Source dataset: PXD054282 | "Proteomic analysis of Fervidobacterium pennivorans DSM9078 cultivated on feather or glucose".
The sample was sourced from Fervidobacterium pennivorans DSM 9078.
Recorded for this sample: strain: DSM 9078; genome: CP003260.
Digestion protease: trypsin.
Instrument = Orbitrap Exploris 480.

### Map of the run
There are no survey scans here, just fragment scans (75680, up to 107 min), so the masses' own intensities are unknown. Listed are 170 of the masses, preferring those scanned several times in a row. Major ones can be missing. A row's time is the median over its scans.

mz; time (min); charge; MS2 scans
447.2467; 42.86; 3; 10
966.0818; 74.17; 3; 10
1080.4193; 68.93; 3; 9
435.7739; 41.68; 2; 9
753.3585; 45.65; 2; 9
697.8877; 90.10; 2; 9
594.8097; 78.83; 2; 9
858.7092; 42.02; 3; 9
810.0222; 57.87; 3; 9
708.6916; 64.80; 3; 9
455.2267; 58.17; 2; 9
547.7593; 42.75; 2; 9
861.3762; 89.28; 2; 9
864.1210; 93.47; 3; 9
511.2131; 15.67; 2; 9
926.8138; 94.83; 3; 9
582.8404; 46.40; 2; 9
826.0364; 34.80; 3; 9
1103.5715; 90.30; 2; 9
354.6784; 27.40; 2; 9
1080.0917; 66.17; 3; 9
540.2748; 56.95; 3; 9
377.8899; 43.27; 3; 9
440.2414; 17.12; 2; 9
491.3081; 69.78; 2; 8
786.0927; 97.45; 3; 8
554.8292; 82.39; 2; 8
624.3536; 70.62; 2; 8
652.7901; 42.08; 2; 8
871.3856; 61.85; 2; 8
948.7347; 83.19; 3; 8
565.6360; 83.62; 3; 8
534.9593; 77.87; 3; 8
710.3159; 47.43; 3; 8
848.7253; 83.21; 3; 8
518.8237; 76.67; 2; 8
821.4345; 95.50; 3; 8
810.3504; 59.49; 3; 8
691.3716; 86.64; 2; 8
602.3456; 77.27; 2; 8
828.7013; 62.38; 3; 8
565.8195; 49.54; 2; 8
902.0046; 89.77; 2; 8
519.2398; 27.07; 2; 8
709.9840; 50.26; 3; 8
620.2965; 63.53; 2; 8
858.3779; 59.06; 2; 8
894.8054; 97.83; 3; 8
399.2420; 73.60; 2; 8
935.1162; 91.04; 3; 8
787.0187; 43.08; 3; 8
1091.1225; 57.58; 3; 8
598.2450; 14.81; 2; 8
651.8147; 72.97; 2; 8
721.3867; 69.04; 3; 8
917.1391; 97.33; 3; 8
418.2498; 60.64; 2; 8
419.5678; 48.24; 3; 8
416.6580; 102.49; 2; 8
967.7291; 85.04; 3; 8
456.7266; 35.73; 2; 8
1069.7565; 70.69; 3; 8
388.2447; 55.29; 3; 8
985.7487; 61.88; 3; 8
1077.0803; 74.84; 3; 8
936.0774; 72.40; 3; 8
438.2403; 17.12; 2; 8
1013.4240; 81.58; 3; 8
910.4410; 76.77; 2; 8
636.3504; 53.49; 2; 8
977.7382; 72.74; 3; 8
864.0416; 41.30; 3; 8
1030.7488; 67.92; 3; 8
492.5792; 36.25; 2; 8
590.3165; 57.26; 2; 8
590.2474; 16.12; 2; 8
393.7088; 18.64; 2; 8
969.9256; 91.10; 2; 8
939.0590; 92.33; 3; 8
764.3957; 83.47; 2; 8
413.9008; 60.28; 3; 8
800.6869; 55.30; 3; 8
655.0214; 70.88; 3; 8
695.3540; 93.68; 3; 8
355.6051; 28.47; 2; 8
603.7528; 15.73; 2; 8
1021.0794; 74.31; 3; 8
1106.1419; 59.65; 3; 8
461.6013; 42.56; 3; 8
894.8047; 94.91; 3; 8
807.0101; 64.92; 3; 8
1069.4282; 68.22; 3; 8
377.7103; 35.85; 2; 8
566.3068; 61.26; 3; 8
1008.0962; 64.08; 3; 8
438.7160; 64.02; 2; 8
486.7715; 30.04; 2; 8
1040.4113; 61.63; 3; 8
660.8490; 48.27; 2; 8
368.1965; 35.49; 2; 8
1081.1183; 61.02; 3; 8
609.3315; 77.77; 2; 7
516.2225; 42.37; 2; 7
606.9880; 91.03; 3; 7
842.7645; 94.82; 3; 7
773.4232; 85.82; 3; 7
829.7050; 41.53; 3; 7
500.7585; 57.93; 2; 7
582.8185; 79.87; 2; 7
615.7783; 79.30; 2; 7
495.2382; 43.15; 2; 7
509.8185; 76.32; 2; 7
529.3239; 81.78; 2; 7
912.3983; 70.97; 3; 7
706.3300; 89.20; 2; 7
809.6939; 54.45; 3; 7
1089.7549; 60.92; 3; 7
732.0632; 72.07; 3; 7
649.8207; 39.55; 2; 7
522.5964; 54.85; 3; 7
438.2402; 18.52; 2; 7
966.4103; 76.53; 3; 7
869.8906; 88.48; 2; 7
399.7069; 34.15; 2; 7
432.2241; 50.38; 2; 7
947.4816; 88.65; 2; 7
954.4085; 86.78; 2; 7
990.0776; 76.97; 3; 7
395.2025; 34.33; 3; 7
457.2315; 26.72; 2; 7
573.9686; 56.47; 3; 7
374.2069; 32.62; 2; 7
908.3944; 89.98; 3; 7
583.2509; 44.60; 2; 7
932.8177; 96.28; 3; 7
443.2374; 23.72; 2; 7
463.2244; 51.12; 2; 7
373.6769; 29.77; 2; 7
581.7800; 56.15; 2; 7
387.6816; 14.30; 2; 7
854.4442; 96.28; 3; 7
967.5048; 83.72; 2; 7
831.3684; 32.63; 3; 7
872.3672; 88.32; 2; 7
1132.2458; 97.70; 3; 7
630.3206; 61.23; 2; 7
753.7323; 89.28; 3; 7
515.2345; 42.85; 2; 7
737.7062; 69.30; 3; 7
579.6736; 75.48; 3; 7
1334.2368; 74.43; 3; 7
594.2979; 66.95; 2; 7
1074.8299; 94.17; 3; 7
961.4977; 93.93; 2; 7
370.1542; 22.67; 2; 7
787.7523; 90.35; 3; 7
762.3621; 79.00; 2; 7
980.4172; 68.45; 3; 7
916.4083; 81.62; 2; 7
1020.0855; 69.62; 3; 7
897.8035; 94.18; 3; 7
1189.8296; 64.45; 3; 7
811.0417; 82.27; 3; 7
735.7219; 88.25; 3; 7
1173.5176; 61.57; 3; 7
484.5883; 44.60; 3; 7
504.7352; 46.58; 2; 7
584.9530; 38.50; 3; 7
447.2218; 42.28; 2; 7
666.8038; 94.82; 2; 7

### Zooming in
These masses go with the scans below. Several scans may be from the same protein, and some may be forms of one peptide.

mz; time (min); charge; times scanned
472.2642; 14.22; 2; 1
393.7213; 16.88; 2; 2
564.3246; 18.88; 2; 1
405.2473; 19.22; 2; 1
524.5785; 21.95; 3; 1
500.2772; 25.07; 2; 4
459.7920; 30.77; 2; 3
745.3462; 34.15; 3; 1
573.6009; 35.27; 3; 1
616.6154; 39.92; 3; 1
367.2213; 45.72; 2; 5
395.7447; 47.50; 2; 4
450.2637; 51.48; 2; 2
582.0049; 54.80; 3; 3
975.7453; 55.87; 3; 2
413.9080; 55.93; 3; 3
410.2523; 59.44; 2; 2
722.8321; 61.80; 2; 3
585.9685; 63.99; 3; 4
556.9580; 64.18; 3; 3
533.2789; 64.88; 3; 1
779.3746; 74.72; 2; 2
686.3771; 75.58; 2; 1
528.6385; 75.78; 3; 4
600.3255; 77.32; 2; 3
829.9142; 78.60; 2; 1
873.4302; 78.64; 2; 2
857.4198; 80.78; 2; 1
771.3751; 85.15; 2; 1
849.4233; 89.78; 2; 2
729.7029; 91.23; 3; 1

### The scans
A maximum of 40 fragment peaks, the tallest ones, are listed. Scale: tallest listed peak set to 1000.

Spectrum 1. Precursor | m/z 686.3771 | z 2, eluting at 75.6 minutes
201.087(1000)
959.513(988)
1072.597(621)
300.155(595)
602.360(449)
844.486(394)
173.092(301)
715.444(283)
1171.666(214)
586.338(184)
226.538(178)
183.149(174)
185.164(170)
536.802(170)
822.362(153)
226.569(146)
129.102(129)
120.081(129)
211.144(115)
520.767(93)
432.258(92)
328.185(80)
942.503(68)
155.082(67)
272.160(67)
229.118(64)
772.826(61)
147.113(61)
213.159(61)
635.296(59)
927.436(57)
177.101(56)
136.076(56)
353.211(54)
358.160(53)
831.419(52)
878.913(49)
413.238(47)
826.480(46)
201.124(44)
Possible sequences:
- AEVIDELGIREK (high, 99%)
Source protein: 2-oxoacid:ferredoxin oxidoreductase, beta subunit (Ferpe_0350, H9UAE8)
Fragment matches: b2 = 201.087, y8 = 959.513, y9 = 1072.597, b3 = 300.155, y5 = 602.360, y7 = 844.486, a2 = 173.092, y6 = 715.444, y10 = 1171.666, y10(2+) = 586.338, internal-VI-28 = 185.164, y9(2+) = 536.802, y1-18 = 129.102, y3 = 432.258, internal-VID = 328.185, a3 = 272.160, internal-EV = 229.118, y1 = 147.113, internal-VI = 213.159, internal-IDE = 358.160, b4 = 413.238, y7-18 = 826.480, internal-EV-28 = 201.124

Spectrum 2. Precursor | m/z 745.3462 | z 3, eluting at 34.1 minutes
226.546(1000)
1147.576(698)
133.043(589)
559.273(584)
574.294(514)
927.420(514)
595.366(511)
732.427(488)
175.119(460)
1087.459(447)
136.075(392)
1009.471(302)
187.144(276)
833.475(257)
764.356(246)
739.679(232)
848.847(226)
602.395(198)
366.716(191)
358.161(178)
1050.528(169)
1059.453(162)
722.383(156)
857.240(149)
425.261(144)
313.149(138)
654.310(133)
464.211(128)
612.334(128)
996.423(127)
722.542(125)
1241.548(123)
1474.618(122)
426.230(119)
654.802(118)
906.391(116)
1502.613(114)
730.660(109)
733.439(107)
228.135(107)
Possible sequences:
- TEREFTYC(+57.02)PGC(+57.02)THGIIHR (high, 99%)
Source protein: 2-oxoacid:ferredoxin oxidoreductase, beta subunit (Ferpe_0350, H9UAE8)
Fragment matches: y10 = 1147.576, C(cam) immonium = 133.043, y10(2+) = 574.294, b7 = 927.420, y5 = 595.366, y6 = 732.427, y1 = 175.119, b8 = 1087.459, Y immonium = 136.075, y7 = 833.475, b6 = 764.356, precursor-17(3+) = 739.679, b14(2+) = 848.847, y6(2+) = 366.716, y9 = 1050.528, a8 = 1059.453, y3 = 425.261, y11(2+) = 654.310, b7(2+) = 464.211, a12 = 1474.618, b12 = 1502.613

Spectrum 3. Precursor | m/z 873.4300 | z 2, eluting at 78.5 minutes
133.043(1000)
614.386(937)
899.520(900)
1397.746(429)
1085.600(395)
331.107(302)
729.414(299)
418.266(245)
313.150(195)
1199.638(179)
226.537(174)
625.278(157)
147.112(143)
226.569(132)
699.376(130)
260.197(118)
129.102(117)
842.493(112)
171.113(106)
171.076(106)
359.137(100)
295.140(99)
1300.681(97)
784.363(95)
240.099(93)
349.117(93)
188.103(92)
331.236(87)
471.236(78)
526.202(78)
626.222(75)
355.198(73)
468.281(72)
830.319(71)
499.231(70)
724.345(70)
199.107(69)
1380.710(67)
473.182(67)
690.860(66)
Possible sequences:
- STC(+57.02)PTNWGIDPVSALK (high, 99%)
Source protein: 2-oxoacid:ferredoxin oxidoreductase, beta subunit (Ferpe_0350, H9UAE8)
Fragment matches: C(cam) immonium = 133.043, y6 = 614.386, y9 = 899.520, y13 = 1397.746, y10 = 1085.600, b3-18 = 331.107, y7 = 729.414, y4 = 418.266, internal-PTN = 313.150, y11 = 1199.638, y1 = 147.112, y13(2+) = 699.376, y2 = 260.197, y1-18 = 129.102, y8 = 842.493, internal-GI = 171.113, b2-18 = 171.076, internal-TC(+57.02)P = 359.137, internal-PTN-18 = 295.140, y12 = 1300.681, b3 = 349.117, y3 = 331.236, internal-NWGI = 471.236, internal-PVSA = 355.198, internal-PVSAL = 468.281, b7-17 = 830.319, internal-PTNW = 499.231, internal-PT = 199.107, y13-17 = 1380.710, internal-C(+57.02)PTN = 473.182, y13-17(2+) = 690.860

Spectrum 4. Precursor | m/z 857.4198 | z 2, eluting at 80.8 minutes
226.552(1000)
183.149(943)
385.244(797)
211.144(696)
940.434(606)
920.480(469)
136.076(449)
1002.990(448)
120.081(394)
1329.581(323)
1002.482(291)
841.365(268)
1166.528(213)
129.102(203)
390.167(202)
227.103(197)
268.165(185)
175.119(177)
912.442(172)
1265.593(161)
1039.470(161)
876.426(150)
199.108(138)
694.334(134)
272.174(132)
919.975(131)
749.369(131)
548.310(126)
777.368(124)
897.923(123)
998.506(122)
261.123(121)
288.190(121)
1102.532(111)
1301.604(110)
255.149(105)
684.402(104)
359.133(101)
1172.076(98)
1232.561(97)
Possible sequences:
- WLEQHM(+15.99)VPEYPLGV (fairly high, 85%)
- something unlisted (very low, 15%)
Source protein: 2-oxoacid:ferredoxin oxidoreductase, beta subunit (Ferpe_0350, H9UAE8)
Fragment matches: y4 = 385.244, b7 = 940.434, Y immonium = 136.076, b10 = 1329.581, y9-18 = 1002.482, b6 = 841.365, b9 = 1166.528, internal-PEY = 390.167, internal-PLG = 268.165, a7 = 912.442, b10-64 = 1265.593, b5 = 694.334, a2 = 272.174, y5 = 548.310, b6-64 = 777.368, y3 = 288.190, b9-64 = 1102.532, a10 = 1301.604

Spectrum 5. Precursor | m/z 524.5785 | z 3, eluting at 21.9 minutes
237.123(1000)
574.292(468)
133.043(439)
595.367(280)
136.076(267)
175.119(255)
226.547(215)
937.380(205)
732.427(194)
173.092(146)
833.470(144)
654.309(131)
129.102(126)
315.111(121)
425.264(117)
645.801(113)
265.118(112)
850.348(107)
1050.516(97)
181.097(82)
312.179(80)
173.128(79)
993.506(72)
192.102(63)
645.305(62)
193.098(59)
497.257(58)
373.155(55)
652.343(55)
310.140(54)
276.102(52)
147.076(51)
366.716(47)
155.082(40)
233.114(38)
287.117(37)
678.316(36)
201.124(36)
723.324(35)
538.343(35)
Compared with scan 2, this peptide measures about 662.30 Da lighter. The peaks in common include scan 2's y3, y5, y6, y6(2+), y7, y9, y10(2+) and y11(2+). Shifted by that mass: scan 2's b7 to 265.118 (b2 here).
Possible sequences:
- TYC(+57.02)PGC(+57.02)THGIIHR (high, 99%)
Source protein: 2-oxoacid:ferredoxin oxidoreductase, beta subunit (Ferpe_0350, H9UAE8)
Fragment matches: a2 = 237.123, y10(2+) = 574.292, C(cam) immonium = 133.043, y5 = 595.367, Y immonium = 136.076, y1 = 175.119, y6 = 732.427, y7 = 833.470, y11(2+) = 654.309, internal-C(+57.02)PG = 315.111, y3 = 425.264, y11-17(2+) = 645.801, b2 = 265.118, y9 = 1050.516, y2 = 312.179, y8 = 993.506, y11-18(2+) = 645.305, y8(2+) = 497.257, y6(2+) = 366.716, internal-PG = 155.082, y4 = 538.343

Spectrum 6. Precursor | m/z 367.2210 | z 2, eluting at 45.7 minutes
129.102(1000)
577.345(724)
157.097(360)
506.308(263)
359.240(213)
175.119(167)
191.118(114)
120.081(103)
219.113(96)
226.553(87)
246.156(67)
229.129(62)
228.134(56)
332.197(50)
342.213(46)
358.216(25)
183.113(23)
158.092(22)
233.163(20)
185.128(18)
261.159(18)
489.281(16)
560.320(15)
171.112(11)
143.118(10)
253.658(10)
Possible sequences:
- GVAFLAR (fairly high, 85%)
- something unlisted (very low, 15%)
Source protein: 2-oxoacid:ferredoxin oxidoreductase, beta subunit (Ferpe_0350, H9UAE8)
Fragment matches: a2 = 129.102, y5 = 577.345, b2 = 157.097, y4 = 506.308, y3 = 359.240, y1 = 175.119, internal-AF-28 = 191.118, F immonium = 120.081, internal-AF = 219.113, y2 = 246.156, y2-17 = 229.129, b3 = 228.134, internal-AFL = 332.197, y3-17 = 342.213, precursor-18(2+) = 358.216, y1-17 = 158.092, internal-FL-28 = 233.163, internal-LA = 185.128, internal-FL = 261.159, y4-17 = 489.281, y5-17 = 560.320, internal-VA = 171.112, internal-VA-28 = 143.118, y4(2+) = 253.658

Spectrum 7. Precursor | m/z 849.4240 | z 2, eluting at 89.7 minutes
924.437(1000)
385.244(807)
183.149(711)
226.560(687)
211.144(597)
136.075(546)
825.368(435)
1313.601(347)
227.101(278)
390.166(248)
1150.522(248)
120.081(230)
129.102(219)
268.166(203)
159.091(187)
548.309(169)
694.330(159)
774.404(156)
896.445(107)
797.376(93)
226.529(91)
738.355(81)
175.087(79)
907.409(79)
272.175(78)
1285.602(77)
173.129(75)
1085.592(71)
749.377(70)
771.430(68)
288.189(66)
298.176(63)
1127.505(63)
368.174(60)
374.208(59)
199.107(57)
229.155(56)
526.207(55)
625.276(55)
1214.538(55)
Against scan 4, the neutral mass is about 15.99 Da lighter. The peaks in common include that scan's b5, y3, y4 and y5. Shifted by that mass: that scan's b6 to 825.368, b7 to 924.437, b9 to 1150.522, b10 to 1313.601.
Possible sequences:
- WLEQHMVPEYPLGV (fairly high, 90%)
Source protein: 2-oxoacid:ferredoxin oxidoreductase, beta subunit (Ferpe_0350, H9UAE8)
Fragment matches: b7 = 924.437, y4 = 385.244, internal-PL-28 = 183.149, internal-PL = 211.144, Y immonium = 136.075, b6 = 825.368, b10 = 1313.601, internal-PE = 227.101, internal-PEY = 390.166, b9 = 1150.522, internal-PLG = 268.166, W immonium = 159.091, y5 = 548.309, b5 = 694.330, y7 = 774.404, a7 = 896.445, a6 = 797.376, b7-17 = 907.409, a2 = 272.175, a10 = 1285.602, y3 = 288.189, internal-HMV = 368.174, internal-YPL = 374.208, internal-PE-28 = 199.107, internal-EQHM = 526.207

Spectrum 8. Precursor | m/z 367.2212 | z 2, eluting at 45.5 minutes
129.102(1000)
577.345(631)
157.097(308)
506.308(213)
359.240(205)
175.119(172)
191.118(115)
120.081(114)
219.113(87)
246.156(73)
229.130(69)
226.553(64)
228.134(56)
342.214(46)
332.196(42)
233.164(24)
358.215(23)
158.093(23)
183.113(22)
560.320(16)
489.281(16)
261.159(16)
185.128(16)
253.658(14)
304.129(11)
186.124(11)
Same precursor as scan 6 and at about the same time. The peaks in common include scan 6's b2, b3, y1, y2, y3, y4, y4(2+) and y5.
Possible sequences:
- GVAFLAR (fairly high, 85%)
- something unlisted (very low, 15%)
Source protein: 2-oxoacid:ferredoxin oxidoreductase, beta subunit (Ferpe_0350, H9UAE8)
Fragment matches: a2 = 129.102, y5 = 577.345, b2 = 157.097, y4 = 506.308, y3 = 359.240, y1 = 175.119, internal-AF-28 = 191.118, F immonium = 120.081, internal-AF = 219.113, y2 = 246.156, y2-17 = 229.130, b3 = 228.134, y3-17 = 342.214, internal-AFL = 332.196, internal-FL-28 = 233.164, precursor-18(2+) = 358.215, y1-17 = 158.093, y5-17 = 560.320, y4-17 = 489.281, internal-FL = 261.159, internal-LA = 185.128, y4(2+) = 253.658

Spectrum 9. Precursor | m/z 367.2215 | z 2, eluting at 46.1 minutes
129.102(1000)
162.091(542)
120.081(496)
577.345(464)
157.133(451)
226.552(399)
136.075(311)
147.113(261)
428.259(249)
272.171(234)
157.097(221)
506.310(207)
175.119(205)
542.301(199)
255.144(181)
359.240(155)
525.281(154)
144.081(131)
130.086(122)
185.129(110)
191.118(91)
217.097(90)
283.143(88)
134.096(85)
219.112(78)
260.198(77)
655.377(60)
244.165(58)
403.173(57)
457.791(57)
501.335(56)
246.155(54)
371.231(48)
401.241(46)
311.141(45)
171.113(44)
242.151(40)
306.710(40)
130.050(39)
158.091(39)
Same precursor as scan 8. Recurring here: scan 8's b2, y1, y2, y3, y4 and y5.
Possible sequences:
- GVAFLAR (fairly high, 85%)
- something unlisted (very low, 15%)
Source protein: 2-oxoacid:ferredoxin oxidoreductase, beta subunit (Ferpe_0350, H9UAE8)
Fragment matches: a2 = 129.102, F immonium = 120.081, y5 = 577.345, b2 = 157.097, y4 = 506.310, y1 = 175.119, y3 = 359.240, y2 = 246.155, y1-17 = 158.091

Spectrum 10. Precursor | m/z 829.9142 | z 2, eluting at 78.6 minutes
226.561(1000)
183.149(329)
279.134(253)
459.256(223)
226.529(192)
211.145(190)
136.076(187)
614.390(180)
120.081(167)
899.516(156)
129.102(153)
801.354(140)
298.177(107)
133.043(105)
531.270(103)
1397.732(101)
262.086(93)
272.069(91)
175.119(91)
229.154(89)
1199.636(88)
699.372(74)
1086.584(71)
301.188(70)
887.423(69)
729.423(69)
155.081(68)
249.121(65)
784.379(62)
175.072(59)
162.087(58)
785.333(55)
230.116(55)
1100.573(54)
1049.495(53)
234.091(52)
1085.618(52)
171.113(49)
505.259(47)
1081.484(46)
Against scan 3, the neutral mass is about 87.03 Da lighter. Recurring here: that scan's y6, y7, y9, y10, y11, y13 and y13(2+). Moved by the same mass: scan 3's b3 to 262.086 (b2 here).
Possible sequences:
- TC(+57.02)PTNWGIDPVSALK (fairly high, 90%)
Source protein: 2-oxoacid:ferredoxin oxidoreductase, beta subunit (Ferpe_0350, H9UAE8)
Fragment matches: y6 = 614.390, y9 = 899.516, y1-18 = 129.102, C(cam) immonium = 133.043, y13 = 1397.732, b2 = 262.086, y11 = 1199.636, y13(2+) = 699.372, y7 = 729.423, a2 = 234.091, y10 = 1085.618

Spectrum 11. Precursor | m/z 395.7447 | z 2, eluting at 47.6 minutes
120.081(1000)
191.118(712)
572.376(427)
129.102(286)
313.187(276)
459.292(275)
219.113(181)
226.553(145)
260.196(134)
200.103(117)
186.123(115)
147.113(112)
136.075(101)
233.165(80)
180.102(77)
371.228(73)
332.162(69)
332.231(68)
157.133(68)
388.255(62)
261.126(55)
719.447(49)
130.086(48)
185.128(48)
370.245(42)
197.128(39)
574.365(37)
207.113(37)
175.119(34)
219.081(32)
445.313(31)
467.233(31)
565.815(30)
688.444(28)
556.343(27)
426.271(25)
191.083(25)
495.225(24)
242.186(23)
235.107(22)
Possible sequences:
- AFLAQIK (high, 99%)
Source protein: 2-oxoacid:ferredoxin oxidoreductase, beta subunit (Ferpe_0350, H9UAE8)
Fragment matches: F immonium = 120.081, a2 = 191.118, y5 = 572.376, y1-18 = 129.102, internal-LAQ = 313.187, y4 = 459.292, b2 = 219.113, y2 = 260.196, internal-AQ = 200.103, y1 = 147.113, y3-17 = 371.228, internal-LA-28 = 157.133, y3 = 388.255, y6 = 719.447, y1-17 = 130.086, internal-LA = 185.128, y3-18 = 370.245, internal-LAQI = 426.271, y2-18 = 242.186
Probably co-isolated: IM(+15.99)AYIEIGKK/3 at m/z 394.56, with b2 = 261.126, b3 = 332.162, y3 = 332.231, y4 = 445.313, b4 = 495.225

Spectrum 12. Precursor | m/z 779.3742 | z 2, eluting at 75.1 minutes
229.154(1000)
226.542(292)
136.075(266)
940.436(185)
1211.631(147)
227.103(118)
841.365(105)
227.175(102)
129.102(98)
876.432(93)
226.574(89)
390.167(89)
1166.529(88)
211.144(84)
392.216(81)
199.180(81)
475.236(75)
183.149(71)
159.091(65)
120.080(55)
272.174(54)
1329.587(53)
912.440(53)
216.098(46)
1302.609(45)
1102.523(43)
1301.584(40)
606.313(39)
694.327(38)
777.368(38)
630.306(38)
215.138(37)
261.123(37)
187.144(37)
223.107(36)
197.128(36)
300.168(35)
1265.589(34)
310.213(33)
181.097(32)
Compared with scan 4, the neutral mass is about 156.09 Da lighter. The peaks in common include that scan's b5, b6, b7, b9 and b10. Moved by the same mass: that scan's y4 to 229.154 (y2 here), y5 to 392.216 (y3 here).
Possible sequences:
- WLEQHM(+15.99)VPEYPL (high, 99%)
Source protein: 2-oxoacid:ferredoxin oxidoreductase, beta subunit (Ferpe_0350, H9UAE8)
Fragment matches: y2 = 229.154, Y immonium = 136.075, b7 = 940.436, internal-PE = 227.103, b6 = 841.365, b7-64 = 876.432, internal-PEY = 390.167, b9 = 1166.529, y2-18 = 211.144, y3 = 392.216, W immonium = 159.091, a2 = 272.174, b10 = 1329.587, a7 = 912.440, b9-64 = 1102.523, b5 = 694.327, b6-64 = 777.368, internal-YP = 261.123, internal-VP = 197.128, b2 = 300.168, b10-64 = 1265.589

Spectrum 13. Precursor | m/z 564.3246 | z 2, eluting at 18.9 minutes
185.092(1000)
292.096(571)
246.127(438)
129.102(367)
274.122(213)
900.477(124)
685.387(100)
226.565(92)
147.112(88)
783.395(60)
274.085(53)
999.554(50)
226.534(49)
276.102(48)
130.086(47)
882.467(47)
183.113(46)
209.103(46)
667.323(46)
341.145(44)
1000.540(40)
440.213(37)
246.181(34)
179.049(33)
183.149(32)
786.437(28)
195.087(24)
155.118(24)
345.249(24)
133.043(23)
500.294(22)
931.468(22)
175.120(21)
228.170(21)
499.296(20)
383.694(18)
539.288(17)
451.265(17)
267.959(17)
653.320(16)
Possible sequences:
- KVNTPQDVVK (high, 99%)
Source protein: 2-oxoacid:ferredoxin oxidoreductase, beta subunit (Ferpe_0350, H9UAE8)
Fragment matches: y1-18 = 129.102, y8 = 900.477, y6 = 685.387, y1 = 147.112, b7 = 783.395, y9 = 999.554, y1-17 = 130.086, b8 = 882.467, y2 = 246.181, y7 = 786.437, y3 = 345.249, b2 = 228.170, b7-17(2+) = 383.694

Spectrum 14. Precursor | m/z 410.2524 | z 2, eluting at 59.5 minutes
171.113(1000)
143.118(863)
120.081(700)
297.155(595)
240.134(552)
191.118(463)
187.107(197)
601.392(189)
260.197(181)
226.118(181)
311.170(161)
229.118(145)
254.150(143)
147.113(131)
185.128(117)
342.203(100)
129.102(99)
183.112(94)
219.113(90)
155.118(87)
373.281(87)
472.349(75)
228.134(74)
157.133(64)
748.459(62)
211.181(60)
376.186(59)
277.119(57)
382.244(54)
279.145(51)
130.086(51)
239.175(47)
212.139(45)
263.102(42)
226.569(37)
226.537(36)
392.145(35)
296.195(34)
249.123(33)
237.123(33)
Possible sequences:
- AFEVILK (high, 99%)
Source protein: 2-oxoacid:ferredoxin oxidoreductase, beta subunit (Ferpe_0350, H9UAE8)
Fragment matches: F immonium = 120.081, a2 = 191.118, y5 = 601.392, y2 = 260.197, y1 = 147.113, internal-EVI = 342.203, y1-18 = 129.102, b2 = 219.113, y3 = 373.281, y4 = 472.349, y6 = 748.459, internal-FEV = 376.186, y1-17 = 130.086

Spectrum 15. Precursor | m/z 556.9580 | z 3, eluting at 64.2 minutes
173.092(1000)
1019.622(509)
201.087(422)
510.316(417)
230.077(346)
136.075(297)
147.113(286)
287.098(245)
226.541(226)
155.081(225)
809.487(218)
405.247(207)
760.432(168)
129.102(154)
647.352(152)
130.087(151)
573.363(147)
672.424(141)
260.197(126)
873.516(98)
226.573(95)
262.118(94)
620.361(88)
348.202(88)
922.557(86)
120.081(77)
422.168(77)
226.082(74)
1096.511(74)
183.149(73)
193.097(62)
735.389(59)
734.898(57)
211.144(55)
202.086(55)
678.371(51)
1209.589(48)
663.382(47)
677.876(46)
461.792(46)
Possible sequences:
- AENDGYPLHVAEIIK (high, 99%)
Source protein: 2-oxoacid:ferredoxin oxidoreductase, beta subunit (Ferpe_0350, H9UAE8)
Fragment matches: a2 = 173.092, y9 = 1019.622, b2 = 201.087, y9(2+) = 510.316, internal-ND = 230.077, Y immonium = 136.075, y1 = 147.113, internal-NDG = 287.098, y7 = 809.487, y7(2+) = 405.247, y1-18 = 129.102, internal-PLHVAE = 647.352, y1-17 = 130.087, y5 = 573.363, y6 = 672.424, y2 = 260.197, y11(2+) = 620.361, internal-PLH = 348.202, y8 = 922.557, b10 = 1096.511, internal-PL-28 = 183.149, y13(2+) = 734.898, internal-PL = 211.144, y12(2+) isotope = 678.371, y12(2+) = 677.876, y8(2+) = 461.792

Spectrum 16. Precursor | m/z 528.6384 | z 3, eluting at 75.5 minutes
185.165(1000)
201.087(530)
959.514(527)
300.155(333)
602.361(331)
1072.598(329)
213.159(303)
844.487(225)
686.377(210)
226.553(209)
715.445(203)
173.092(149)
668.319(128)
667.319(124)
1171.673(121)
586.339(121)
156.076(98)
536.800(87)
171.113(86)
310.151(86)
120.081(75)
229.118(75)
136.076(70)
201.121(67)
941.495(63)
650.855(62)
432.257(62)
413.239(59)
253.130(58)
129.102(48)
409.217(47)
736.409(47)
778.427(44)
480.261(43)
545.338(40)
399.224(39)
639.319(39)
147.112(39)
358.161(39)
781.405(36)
Against scan 1, the neutral mass is about 212.15 Da heavier. The peaks in common include that scan's y5, y6, y7, y8, y9, y9(2+), y10 and y10(2+). Moved by the same mass: scan 1's b2 to 413.239 (b4 here).
Possible sequences:
- LVAEVIDELGIREK (high, 99%)
Source protein: 2-oxoacid:ferredoxin oxidoreductase, beta subunit (Ferpe_0350, H9UAE8)
Fragment matches: a2 = 185.165, internal-AE = 201.087, y8 = 959.514, internal-VAE = 300.155, y5 = 602.361, y9 = 1072.598, b2 = 213.159, y7 = 844.487, y12(2+) = 686.377, y6 = 715.445, internal-AE-28 = 173.092, y10 = 1171.673, y10(2+) = 586.339, y9(2+) = 536.800, internal-VA = 171.113, internal-EV = 229.118, internal-EV-28 = 201.121, y8-18 = 941.495, y11(2+) = 650.855, y3 = 432.257, b4 = 413.239, y1-18 = 129.102, y8(2+) = 480.261, y4 = 545.338, internal-VAEV = 399.224, y1 = 147.112, internal-IDE = 358.161

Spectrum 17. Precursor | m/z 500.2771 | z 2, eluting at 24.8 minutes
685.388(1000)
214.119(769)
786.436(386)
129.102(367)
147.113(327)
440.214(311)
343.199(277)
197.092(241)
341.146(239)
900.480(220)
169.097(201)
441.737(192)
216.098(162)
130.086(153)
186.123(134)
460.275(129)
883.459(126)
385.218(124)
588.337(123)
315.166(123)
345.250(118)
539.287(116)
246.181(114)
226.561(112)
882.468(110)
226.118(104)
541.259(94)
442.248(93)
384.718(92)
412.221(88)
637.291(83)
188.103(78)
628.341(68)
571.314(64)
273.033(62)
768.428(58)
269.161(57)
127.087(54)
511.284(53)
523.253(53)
Against scan 13, the neutral mass is about 128.10 Da lighter. The peaks in common include that scan's y1, y2, y3, y6, y7 and y8.
Possible sequences:
- VNTPQDVVK (high, 99%)
Source protein: 2-oxoacid:ferredoxin oxidoreductase, beta subunit (Ferpe_0350, H9UAE8)
Fragment matches: y6 = 685.388, b2 = 214.119, y7 = 786.436, y1-18 = 129.102, y1 = 147.113, internal-PQDV = 440.214, y6(2+) = 343.199, b2-17 = 197.092, internal-PQD = 341.146, y8 = 900.480, y8-18(2+) = 441.737, internal-NT = 216.098, y1-17 = 130.086, a2 = 186.123, y4 = 460.275, y8-17 = 883.459, y5 = 588.337, b3 = 315.166, y3 = 345.250, y2 = 246.181, y8-18 = 882.468, internal-PQ = 226.118, y7-18(2+) = 384.718, b4 = 412.221, b6-18 = 637.291, internal-NT-28 = 188.103, y5-17 = 571.314, y7-18 = 768.428, b5-17 = 523.253

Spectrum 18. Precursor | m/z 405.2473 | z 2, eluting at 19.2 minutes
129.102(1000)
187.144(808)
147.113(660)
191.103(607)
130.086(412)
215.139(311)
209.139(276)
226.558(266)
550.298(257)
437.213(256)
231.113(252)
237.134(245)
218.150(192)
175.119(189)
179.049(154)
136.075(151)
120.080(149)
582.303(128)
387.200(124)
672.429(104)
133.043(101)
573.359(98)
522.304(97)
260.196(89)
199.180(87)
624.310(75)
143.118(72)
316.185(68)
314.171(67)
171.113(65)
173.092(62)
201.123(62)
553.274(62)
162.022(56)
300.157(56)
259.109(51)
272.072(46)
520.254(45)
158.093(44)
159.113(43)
Against scan 15, the neutral mass is about 859.37 Da lighter. Recurring here: that scan's y1, y2, y5 and y6. Shifted by that mass: that scan's b10 to 237.134 (b2 here).
Possible sequences:
- HVAEIIK (high, 98%)
Source protein: 2-oxoacid:ferredoxin oxidoreductase, beta subunit (Ferpe_0350, H9UAE8)
Fragment matches: y1-18 = 129.102, y1 = 147.113, y1-17 = 130.086, a2 = 209.139, b5 = 550.298, b4 = 437.213, b2 = 237.134, y6 = 672.429, y5 = 573.359, a5 = 522.304, y2 = 260.196, internal-AEI = 314.171, internal-VAE = 300.157

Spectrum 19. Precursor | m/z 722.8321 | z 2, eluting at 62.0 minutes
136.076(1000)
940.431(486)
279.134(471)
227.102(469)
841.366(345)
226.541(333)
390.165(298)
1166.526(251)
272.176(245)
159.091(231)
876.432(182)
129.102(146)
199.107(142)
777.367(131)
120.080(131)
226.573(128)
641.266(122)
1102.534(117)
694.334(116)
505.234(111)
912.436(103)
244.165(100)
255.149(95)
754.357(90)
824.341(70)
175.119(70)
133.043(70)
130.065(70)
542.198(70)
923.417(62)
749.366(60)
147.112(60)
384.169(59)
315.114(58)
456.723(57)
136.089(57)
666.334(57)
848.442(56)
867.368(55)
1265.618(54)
Against scan 12, this peptide measures about 113.08 Da lighter. Recurring here: scan 12's b5, b6, b7 and b9. Shifted by that mass: scan 12's y3 to 279.134 (y2 here).
Possible sequences:
- WLEQHM(+15.99)VPEYP (low, 50%)
- W(+15.99)LEQHMVPEYP (very low, 5%)
- something unlisted (low, 45%)
Source protein: 2-oxoacid:ferredoxin oxidoreductase, beta subunit (Ferpe_0350, H9UAE8), if the peptide is right
Fragment matches for the first candidate: Y immonium = 136.076, b7 = 940.431, y2 = 279.134, internal-PE = 227.102, b6 = 841.366, y3-18 = 390.165, b9 = 1166.526, a2 = 272.176, W immonium = 159.091, b7-64 = 876.432, internal-PE-28 = 199.107, b6-64 = 777.367, b9-64 = 1102.534, b5 = 694.334, y4 = 505.234, a7 = 912.436, b6-17 = 824.341, b7-17 = 923.417, internal-HM(+15.99)V = 384.169, a5 = 666.334

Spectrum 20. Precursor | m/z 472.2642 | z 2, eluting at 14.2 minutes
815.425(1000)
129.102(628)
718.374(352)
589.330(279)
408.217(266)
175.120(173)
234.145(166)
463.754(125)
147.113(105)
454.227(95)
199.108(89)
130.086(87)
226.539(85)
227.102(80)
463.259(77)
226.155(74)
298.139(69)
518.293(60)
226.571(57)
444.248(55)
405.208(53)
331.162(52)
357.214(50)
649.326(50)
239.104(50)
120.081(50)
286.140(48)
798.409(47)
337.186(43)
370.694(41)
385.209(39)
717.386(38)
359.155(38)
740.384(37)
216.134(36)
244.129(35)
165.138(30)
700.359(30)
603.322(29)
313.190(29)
Possible sequences:
- KPEALTER (high, 99%)
Source protein: 2-oxoacid:ferredoxin oxidoreductase, beta subunit (Ferpe_0350, H9UAE8)
Fragment matches: y7 = 815.425, y6 = 718.374, y5 = 589.330, y7(2+) = 408.217, y1 = 175.120, precursor-17(2+) = 463.754, internal-PE-28 = 199.108, internal-PE = 227.102, precursor-18(2+) = 463.259, b2 = 226.155, internal-PEA = 298.139, y4 = 518.293, y3 = 405.208, b3-18 = 337.186, b7(2+) = 385.209, y6-18 = 700.359

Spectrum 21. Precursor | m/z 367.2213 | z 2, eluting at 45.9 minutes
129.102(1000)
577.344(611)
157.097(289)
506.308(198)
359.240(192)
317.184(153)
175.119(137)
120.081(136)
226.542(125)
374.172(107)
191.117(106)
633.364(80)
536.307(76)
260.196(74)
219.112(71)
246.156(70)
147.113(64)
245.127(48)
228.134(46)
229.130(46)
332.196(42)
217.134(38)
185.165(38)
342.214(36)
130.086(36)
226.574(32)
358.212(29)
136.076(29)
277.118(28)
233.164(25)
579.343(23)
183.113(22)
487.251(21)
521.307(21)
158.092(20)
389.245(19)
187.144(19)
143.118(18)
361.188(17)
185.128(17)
Same precursor as scan 8 and at about the same time. Recurring here: scan 8's b2, b3, y1, y2, y3, y4 and y5.
Possible sequences:
- GVAFLAR (medium, 80%)
- something unlisted (very low, 20%)
Source protein: 2-oxoacid:ferredoxin oxidoreductase, beta subunit (Ferpe_0350, H9UAE8), if the peptide is right
Fragment matches: a2 = 129.102, y5 = 577.344, b2 = 157.097, y4 = 506.308, y3 = 359.240, y1 = 175.119, F immonium = 120.081, internal-AF-28 = 191.117, internal-AF = 219.112, y2 = 246.156, b3 = 228.134, y2-17 = 229.130, internal-AFL = 332.196, y3-17 = 342.214, precursor-18(2+) = 358.212, y1-17 = 158.092, internal-LA = 185.128

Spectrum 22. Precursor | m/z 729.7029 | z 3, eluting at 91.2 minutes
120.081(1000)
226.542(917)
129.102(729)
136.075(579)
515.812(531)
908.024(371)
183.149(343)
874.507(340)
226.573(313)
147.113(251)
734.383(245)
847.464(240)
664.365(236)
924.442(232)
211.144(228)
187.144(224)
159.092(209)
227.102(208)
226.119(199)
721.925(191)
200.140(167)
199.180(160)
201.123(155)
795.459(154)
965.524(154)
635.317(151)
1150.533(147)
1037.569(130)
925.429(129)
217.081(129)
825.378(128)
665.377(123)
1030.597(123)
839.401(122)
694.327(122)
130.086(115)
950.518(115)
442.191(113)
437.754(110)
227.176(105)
Against scan 7, this peptide measures about 489.25 Da heavier. The peaks in common include that scan's b5, b6, b7 and b9. Shifted by that mass: scan 7's y4 to 874.507 (y8 here), y5 to 1037.569 (y9 here).
Possible sequences:
- WLEQHMVPEYPLGVFVDK (fairly high, 90%)
Source protein: 2-oxoacid:ferredoxin oxidoreductase, beta subunit (Ferpe_0350, H9UAE8)
Fragment matches: F immonium = 120.081, y1-18 = 129.102, Y immonium = 136.075, y8 = 874.507, y1 = 147.113, y6 = 664.365, b7 = 924.442, W immonium = 159.092, b9 = 1150.533, y9 = 1037.569, b6 = 825.378, b5 = 694.327, y1-17 = 130.086, y8(2+) = 437.754

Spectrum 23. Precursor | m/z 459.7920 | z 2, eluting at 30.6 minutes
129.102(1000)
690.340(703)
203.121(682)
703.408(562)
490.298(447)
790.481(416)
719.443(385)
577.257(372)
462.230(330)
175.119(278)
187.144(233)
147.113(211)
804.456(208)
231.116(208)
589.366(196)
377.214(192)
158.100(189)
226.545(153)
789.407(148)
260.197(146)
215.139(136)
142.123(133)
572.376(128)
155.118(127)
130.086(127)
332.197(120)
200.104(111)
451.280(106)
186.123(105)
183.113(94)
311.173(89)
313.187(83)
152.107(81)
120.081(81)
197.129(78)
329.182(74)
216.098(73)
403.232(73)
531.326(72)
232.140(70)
Compared with scan 11, this peptide measures about 128.09 Da heavier. The peaks in common include that scan's y1, y2, y5 and y6.
Possible sequences:
- KAFLAQIK (high, 99%)
Source protein: 2-oxoacid:ferredoxin oxidoreductase, beta subunit (Ferpe_0350, H9UAE8)
Fragment matches: y1-18 = 129.102, y7 = 790.481, y6 = 719.443, y1 = 147.113, y2 = 260.197, y5 = 572.376, y1-17 = 130.086, precursor-17(2+) = 451.280, b2-17 = 183.113, F immonium = 120.081, b5 = 531.326

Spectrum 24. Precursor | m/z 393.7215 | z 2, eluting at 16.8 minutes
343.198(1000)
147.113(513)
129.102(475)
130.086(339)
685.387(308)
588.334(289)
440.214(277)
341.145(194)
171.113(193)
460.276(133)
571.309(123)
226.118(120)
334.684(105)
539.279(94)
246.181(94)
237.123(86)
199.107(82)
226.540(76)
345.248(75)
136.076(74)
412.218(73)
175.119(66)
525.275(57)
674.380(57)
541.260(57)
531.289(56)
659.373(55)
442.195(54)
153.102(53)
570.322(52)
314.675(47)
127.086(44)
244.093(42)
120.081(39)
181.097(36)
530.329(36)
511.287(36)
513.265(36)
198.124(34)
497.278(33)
Compared with scan 17, this peptide measures about 213.11 Da lighter. Recurring here: scan 17's y1, y2, y3, y4, y5, y6 and y6(2+). Moved by the same mass: scan 17's b4 to 199.107 (b2 here).
Possible sequences:
- TPQDVVK (high, 99%)
Source protein: 2-oxoacid:ferredoxin oxidoreductase, beta subunit (Ferpe_0350, H9UAE8)
Fragment matches: y6(2+) = 343.198, y1 = 147.113, y1-18 = 129.102, y1-17 = 130.086, y6 = 685.387, y5 = 588.334, internal-PQDV = 440.214, internal-PQD = 341.145, a2 = 171.113, y4 = 460.276, y5-17 = 571.309, internal-PQ = 226.118, y6-17(2+) = 334.684, internal-PQDVV = 539.279, y2 = 246.181, b2 = 199.107, y3 = 345.248, b5 = 541.260, b4 = 442.195, y5-18 = 570.322, internal-QD = 244.093, b2-18 = 181.097, a5 = 513.265, internal-PQ-28 = 198.124

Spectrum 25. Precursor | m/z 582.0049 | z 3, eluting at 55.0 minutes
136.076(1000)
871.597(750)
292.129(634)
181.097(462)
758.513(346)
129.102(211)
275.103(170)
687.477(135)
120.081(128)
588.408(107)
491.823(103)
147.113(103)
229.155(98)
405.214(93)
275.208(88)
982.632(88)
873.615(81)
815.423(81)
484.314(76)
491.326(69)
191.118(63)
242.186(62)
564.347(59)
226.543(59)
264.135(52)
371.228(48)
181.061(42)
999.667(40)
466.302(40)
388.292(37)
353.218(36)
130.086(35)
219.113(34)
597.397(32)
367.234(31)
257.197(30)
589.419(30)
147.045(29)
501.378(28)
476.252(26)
Possible sequences:
- AFEVILKKPEALTER (low, 60%)
- something unlisted (low, 40%)
Source protein: 2-oxoacid:ferredoxin oxidoreductase, beta subunit (Ferpe_0350, H9UAE8), if the peptide is right
Fragment matches: F immonium = 120.081, y3 = 405.214, y7 = 815.423, a2 = 191.118, b2 = 219.113

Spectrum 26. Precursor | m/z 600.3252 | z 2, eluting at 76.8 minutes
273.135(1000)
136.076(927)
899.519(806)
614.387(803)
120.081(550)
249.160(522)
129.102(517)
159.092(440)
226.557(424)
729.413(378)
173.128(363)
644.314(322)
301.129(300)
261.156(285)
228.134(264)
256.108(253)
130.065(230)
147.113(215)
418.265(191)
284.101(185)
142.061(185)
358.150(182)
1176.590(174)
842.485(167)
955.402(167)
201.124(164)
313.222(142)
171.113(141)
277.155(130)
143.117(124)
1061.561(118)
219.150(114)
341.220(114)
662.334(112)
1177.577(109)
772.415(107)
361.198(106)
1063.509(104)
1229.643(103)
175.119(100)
Relative to scan 10, the neutral mass is about 459.18 Da lighter. Recurring here: scan 10's y6, y7 and y9.
Possible sequences:
- NWGIDPVSALK (high, 99%)
Source protein: 2-oxoacid:ferredoxin oxidoreductase, beta subunit (Ferpe_0350, H9UAE8)
Fragment matches: a2 = 273.135, y9 = 899.519, y6 = 614.387, y1-18 = 129.102, W immonium = 159.092, y7 = 729.413, b2 = 301.129, y1 = 147.113, y4 = 418.265, b2-17 = 284.101, b3 = 358.150, y3-18 = 313.222, internal-GI = 171.113, internal-GI-28 = 143.117

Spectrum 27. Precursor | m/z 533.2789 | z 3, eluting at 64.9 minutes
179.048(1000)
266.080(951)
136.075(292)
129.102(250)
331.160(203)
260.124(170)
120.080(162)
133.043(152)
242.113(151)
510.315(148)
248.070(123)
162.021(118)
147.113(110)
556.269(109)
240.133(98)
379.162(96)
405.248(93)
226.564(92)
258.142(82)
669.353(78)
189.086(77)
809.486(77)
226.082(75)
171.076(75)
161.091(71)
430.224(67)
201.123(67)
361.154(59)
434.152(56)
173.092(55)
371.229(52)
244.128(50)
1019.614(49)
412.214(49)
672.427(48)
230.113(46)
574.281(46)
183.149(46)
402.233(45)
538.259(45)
Relative to scan 15, this peptide measures about 71.04 Da lighter. Recurring here: scan 15's y1, y6, y7, y7(2+), y9 and y9(2+).
Possible sequences:
- ENDGYPLHVAEIIK (fairly high, 90%)
Source protein: 2-oxoacid:ferredoxin oxidoreductase, beta subunit (Ferpe_0350, H9UAE8)
Fragment matches: Y immonium = 136.075, y1-18 = 129.102, y9(2+) = 510.315, y1 = 147.113, y7(2+) = 405.248, y12-17(2+) = 669.353, y7 = 809.486, b2-18 = 226.082, y9 = 1019.614, y6 = 672.427

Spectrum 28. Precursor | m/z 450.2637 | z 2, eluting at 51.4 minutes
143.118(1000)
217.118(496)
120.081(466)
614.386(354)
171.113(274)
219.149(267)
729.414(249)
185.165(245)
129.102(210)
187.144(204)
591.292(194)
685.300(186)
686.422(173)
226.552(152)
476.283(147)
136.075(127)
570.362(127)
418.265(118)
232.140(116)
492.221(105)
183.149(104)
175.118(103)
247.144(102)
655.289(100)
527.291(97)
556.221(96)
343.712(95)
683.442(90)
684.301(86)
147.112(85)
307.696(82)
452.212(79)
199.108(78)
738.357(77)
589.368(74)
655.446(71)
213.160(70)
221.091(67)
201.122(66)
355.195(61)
Relative to scan 26, this peptide measures about 300.12 Da lighter. Shared peaks include that scan's y1, y4, y6 and y7.
Possible sequences:
- GIDPVSALK (high, 98%)
Source protein: 2-oxoacid:ferredoxin oxidoreductase, beta subunit (Ferpe_0350, H9UAE8)
Fragment matches: a2 = 143.118, y6 = 614.386, b2 = 171.113, y7 = 729.414, y1-18 = 129.102, y4 = 418.265, y1 = 147.112, y6(2+) = 307.696, y4-17(2+) = 201.122, internal-PVSA = 355.195

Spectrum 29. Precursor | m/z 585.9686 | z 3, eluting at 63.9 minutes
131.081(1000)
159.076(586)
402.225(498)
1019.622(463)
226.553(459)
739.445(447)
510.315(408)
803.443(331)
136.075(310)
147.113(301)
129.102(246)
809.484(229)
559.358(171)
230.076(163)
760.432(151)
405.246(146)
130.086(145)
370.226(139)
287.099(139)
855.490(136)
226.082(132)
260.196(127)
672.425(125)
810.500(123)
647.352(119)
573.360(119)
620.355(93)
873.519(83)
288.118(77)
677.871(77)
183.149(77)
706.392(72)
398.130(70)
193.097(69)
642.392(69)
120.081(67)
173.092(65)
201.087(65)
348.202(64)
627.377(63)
Compared with scan 15, this peptide measures about 87.03 Da heavier. Recurring here: that scan's y5, y6, y7, y7(2+), y9, y9(2+), y11(2+) and y12(2+). Shifted by that mass: scan 15's b2 to 288.118 (b3 here).
Possible sequences:
- SAENDGYPLHVAEIIK (high, 99%)
Source protein: 2-oxoacid:ferredoxin oxidoreductase, beta subunit (Ferpe_0350, H9UAE8)
Fragment matches: a2 = 131.081, b2 = 159.076, y9 = 1019.622, y9(2+) = 510.315, Y immonium = 136.075, y1 = 147.113, y1-18 = 129.102, y7 = 809.484, internal-ND = 230.076, y7(2+) = 405.246, y1-17 = 130.086, internal-NDG = 287.099, y2 = 260.196, y6 = 672.425, internal-PLHVAE = 647.352, y5 = 573.360, y11(2+) = 620.355, b3 = 288.118, y12(2+) = 677.871, internal-AE-28 = 173.092, internal-AE = 201.087, internal-PLH = 348.202
Probably co-isolated: IKNTGLVEVPM(+15.99)GITLR/3 at m/z 586.34, with y5 = 559.358, b6 = 627.377, y6 = 706.392, y7 = 803.443, b8 = 855.490

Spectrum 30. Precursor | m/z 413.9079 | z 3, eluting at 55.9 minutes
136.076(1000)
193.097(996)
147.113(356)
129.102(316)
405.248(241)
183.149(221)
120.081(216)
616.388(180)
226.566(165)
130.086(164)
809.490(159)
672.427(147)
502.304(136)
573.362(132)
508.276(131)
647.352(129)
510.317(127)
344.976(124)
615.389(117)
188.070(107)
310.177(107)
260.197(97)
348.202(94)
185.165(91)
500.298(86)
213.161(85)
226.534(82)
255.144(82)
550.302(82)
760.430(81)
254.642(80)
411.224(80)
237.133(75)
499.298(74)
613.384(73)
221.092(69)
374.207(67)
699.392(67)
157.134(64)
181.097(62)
Compared with scan 27, this peptide measures about 358.11 Da lighter. The peaks in common include that scan's y1, y6, y7, y7(2+) and y9(2+).
Possible sequences:
- GYPLHVAEIIK (high, 99%)
Source protein: 2-oxoacid:ferredoxin oxidoreductase, beta subunit (Ferpe_0350, H9UAE8)
Fragment matches: Y immonium = 136.076, a2 = 193.097, y1 = 147.113, y1-18 = 129.102, y7(2+) = 405.248, y1-17 = 130.086, y7 = 809.490, y6 = 672.427, y5 = 573.362, internal-PLHVAE = 647.352, y9(2+) = 510.317, y2 = 260.197, internal-PLH = 348.202, internal-HV = 237.133, b2 = 221.092, internal-YPL = 374.207

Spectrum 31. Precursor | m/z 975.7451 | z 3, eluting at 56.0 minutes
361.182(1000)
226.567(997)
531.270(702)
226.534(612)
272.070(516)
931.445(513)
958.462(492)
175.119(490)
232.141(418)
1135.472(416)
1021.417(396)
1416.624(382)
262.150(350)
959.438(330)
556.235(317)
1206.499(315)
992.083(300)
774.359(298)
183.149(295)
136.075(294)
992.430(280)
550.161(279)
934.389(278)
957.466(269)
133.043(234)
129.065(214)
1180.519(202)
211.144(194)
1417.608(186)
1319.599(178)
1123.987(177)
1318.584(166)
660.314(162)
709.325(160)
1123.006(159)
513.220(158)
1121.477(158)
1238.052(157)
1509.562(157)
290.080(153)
Possible sequences: unidentified

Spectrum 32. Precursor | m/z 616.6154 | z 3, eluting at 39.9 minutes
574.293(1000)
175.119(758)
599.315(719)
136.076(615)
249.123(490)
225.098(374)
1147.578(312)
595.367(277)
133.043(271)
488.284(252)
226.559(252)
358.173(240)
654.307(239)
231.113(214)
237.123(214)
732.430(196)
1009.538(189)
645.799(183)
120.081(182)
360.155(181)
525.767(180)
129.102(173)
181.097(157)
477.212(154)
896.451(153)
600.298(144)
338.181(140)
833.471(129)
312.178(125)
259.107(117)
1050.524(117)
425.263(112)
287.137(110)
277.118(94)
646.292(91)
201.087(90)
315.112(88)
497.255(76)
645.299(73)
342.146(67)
Compared with scan 5, the neutral mass is about 276.11 Da heavier. Shared peaks include scan 5's y3, y5, y6, y7, y8(2+), y9, y10(2+) and y11(2+).
Possible sequences:
- EFTYC(+57.02)PGC(+57.02)THGIIHR (high, 99%)
Source protein: 2-oxoacid:ferredoxin oxidoreductase, beta subunit (Ferpe_0350, H9UAE8)
Fragment matches: y10(2+) = 574.293, y1 = 175.119, Y immonium = 136.076, a2 = 249.123, y10 = 1147.578, y5 = 595.367, C(cam) immonium = 133.043, y11(2+) = 654.307, y6 = 732.430, y11-17(2+) = 645.799, F immonium = 120.081, b3-18 = 360.155, y9(2+) = 525.767, y7 = 833.471, y2 = 312.178, b2-18 = 259.107, y9 = 1050.524, y3 = 425.263, b2 = 277.118, internal-C(+57.02)PG = 315.112, y8(2+) = 497.255, y11-18(2+) = 645.299

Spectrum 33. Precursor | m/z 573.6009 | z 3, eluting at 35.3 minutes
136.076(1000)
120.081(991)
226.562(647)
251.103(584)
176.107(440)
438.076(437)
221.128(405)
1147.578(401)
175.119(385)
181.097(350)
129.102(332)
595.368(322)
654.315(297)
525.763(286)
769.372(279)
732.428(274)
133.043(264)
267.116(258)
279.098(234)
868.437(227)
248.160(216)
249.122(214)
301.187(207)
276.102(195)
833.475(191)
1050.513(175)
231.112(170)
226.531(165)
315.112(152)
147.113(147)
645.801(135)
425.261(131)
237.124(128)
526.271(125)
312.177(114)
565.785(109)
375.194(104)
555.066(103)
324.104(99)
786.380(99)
Relative to scan 32, this peptide measures about 129.04 Da lighter. The peaks in common include scan 32's y3, y5, y6, y7, y9, y9(2+), y10 and y11(2+).
Possible sequences:
- FTYC(+57.02)PGC(+57.02)THGIIHR (high, 99%)
Source protein: 2-oxoacid:ferredoxin oxidoreductase, beta subunit (Ferpe_0350, H9UAE8)
Fragment matches: Y immonium = 136.076, F immonium = 120.081, a2 = 221.128, y10 = 1147.578, y1 = 175.119, y5 = 595.368, y11(2+) = 654.315, y9(2+) = 525.763, y6 = 732.428, C(cam) immonium = 133.043, b2 = 249.122, y7 = 833.475, y9 = 1050.513, b2-18 = 231.112, internal-C(+57.02)PG = 315.112, y11-17(2+) = 645.801, y3 = 425.261, y2 = 312.177, y10-17(2+) = 565.785

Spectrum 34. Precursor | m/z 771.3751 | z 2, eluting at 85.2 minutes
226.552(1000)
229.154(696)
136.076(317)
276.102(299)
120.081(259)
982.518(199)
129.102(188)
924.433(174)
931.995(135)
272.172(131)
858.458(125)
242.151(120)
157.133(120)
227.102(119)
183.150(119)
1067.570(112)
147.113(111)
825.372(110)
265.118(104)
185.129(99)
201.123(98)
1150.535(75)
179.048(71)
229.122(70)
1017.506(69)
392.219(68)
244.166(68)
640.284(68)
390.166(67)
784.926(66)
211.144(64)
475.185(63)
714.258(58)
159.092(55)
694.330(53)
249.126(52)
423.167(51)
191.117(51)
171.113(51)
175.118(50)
Compared with scan 12, the neutral mass is about 16.00 Da lighter. The peaks in common include scan 12's b5, y2 and y3. Moved by the same mass: scan 12's b6 to 825.372, b7 to 924.433, b9 to 1150.535.
Possible sequences:
- WLEQHMVPEYPL (medium, 80%)
- something unlisted (very low, 20%)
Source protein: 2-oxoacid:ferredoxin oxidoreductase, beta subunit (Ferpe_0350, H9UAE8), if the peptide is right
Fragment matches: y2 = 229.154, Y immonium = 136.076, b7 = 924.433, a2 = 272.172, b6 = 825.372, b9 = 1150.535, y3 = 392.219, internal-PEY = 390.166, y2-18 = 211.144, W immonium = 159.092, b5 = 694.330

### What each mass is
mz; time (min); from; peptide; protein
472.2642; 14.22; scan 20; KPEALTER; 2-oxoacid:ferredoxin oxidoreductase, beta subunit (H9UAE8)
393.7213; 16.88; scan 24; TPQDVVK; 2-oxoacid:ferredoxin oxidoreductase, beta subunit (H9UAE8)
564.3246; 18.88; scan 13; KVNTPQDVVK; 2-oxoacid:ferredoxin oxidoreductase, beta subunit (H9UAE8)
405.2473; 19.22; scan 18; HVAEIIK; 2-oxoacid:ferredoxin oxidoreductase, beta subunit (H9UAE8)
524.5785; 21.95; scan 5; TYC(+57.02)PGC(+57.02)THGIIHR; 2-oxoacid:ferredoxin oxidoreductase, beta subunit (H9UAE8)
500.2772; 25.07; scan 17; VNTPQDVVK; 2-oxoacid:ferredoxin oxidoreductase, beta subunit (H9UAE8)
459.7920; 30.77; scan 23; KAFLAQIK; 2-oxoacid:ferredoxin oxidoreductase, beta subunit (H9UAE8)
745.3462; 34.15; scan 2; TEREFTYC(+57.02)PGC(+57.02)THGIIHR; 2-oxoacid:ferredoxin oxidoreductase, beta subunit (H9UAE8)
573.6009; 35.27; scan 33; FTYC(+57.02)PGC(+57.02)THGIIHR; 2-oxoacid:ferredoxin oxidoreductase, beta subunit (H9UAE8)
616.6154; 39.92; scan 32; EFTYC(+57.02)PGC(+57.02)THGIIHR; 2-oxoacid:ferredoxin oxidoreductase, beta subunit (H9UAE8)
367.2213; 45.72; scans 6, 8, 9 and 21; GVAFLAR; 2-oxoacid:ferredoxin oxidoreductase, beta subunit (H9UAE8)
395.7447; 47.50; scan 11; AFLAQIK; 2-oxoacid:ferredoxin oxidoreductase, beta subunit (H9UAE8)
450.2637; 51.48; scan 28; GIDPVSALK; 2-oxoacid:ferredoxin oxidoreductase, beta subunit (H9UAE8)
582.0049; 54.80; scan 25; AFEVILKKPEALTER (uncertain); 2-oxoacid:ferredoxin oxidoreductase, beta subunit (H9UAE8), if the peptide is right
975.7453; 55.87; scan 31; unlabelled; -
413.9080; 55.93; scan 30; GYPLHVAEIIK; 2-oxoacid:ferredoxin oxidoreductase, beta subunit (H9UAE8)
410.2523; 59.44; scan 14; AFEVILK; 2-oxoacid:ferredoxin oxidoreductase, beta subunit (H9UAE8)
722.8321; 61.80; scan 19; WLEQHM(+15.99)VPEYP (uncertain); 2-oxoacid:ferredoxin oxidoreductase, beta subunit (H9UAE8), if the peptide is right
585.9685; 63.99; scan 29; SAENDGYPLHVAEIIK; 2-oxoacid:ferredoxin oxidoreductase, beta subunit (H9UAE8)
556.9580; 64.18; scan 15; AENDGYPLHVAEIIK; 2-oxoacid:ferredoxin oxidoreductase, beta subunit (H9UAE8)
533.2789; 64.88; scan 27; ENDGYPLHVAEIIK; 2-oxoacid:ferredoxin oxidoreductase, beta subunit (H9UAE8)
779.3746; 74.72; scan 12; WLEQHM(+15.99)VPEYPL; 2-oxoacid:ferredoxin oxidoreductase, beta subunit (H9UAE8)
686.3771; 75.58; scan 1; AEVIDELGIREK; 2-oxoacid:ferredoxin oxidoreductase, beta subunit (H9UAE8)
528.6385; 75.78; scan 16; LVAEVIDELGIREK; 2-oxoacid:ferredoxin oxidoreductase, beta subunit (H9UAE8)
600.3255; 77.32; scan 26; NWGIDPVSALK; 2-oxoacid:ferredoxin oxidoreductase, beta subunit (H9UAE8)
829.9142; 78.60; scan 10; TC(+57.02)PTNWGIDPVSALK; 2-oxoacid:ferredoxin oxidoreductase, beta subunit (H9UAE8)
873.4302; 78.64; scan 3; STC(+57.02)PTNWGIDPVSALK; 2-oxoacid:ferredoxin oxidoreductase, beta subunit (H9UAE8)
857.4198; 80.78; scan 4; WLEQHM(+15.99)VPEYPLGV; 2-oxoacid:ferredoxin oxidoreductase, beta subunit (H9UAE8)
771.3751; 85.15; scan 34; WLEQHMVPEYPL (uncertain); 2-oxoacid:ferredoxin oxidoreductase, beta subunit (H9UAE8), if the peptide is right
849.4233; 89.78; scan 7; WLEQHMVPEYPLGV; 2-oxoacid:ferredoxin oxidoreductase, beta subunit (H9UAE8)
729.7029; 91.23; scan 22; WLEQHMVPEYPLGVFVDK; 2-oxoacid:ferredoxin oxidoreductase, beta subunit (H9UAE8)

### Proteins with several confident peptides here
- Scans 1, 2, 3, 4, 5, 6, 7, 8, 9, 10, 11, 12, 13, 14, 15, 16, 17, 18, 20, 22, 23, 24, 26, 27, 28, 29, 30, 32 and 33: 26 peptides of 2-oxoacid:ferredoxin oxidoreductase, beta subunit (Ferpe_0350, H9UAE8). These scans cover residues 2-45, 152-167, 171-177, 179-188, 195-202 and 213-246 of its 251 residues. Scans 19, 21, 25 and 34 may belong here too.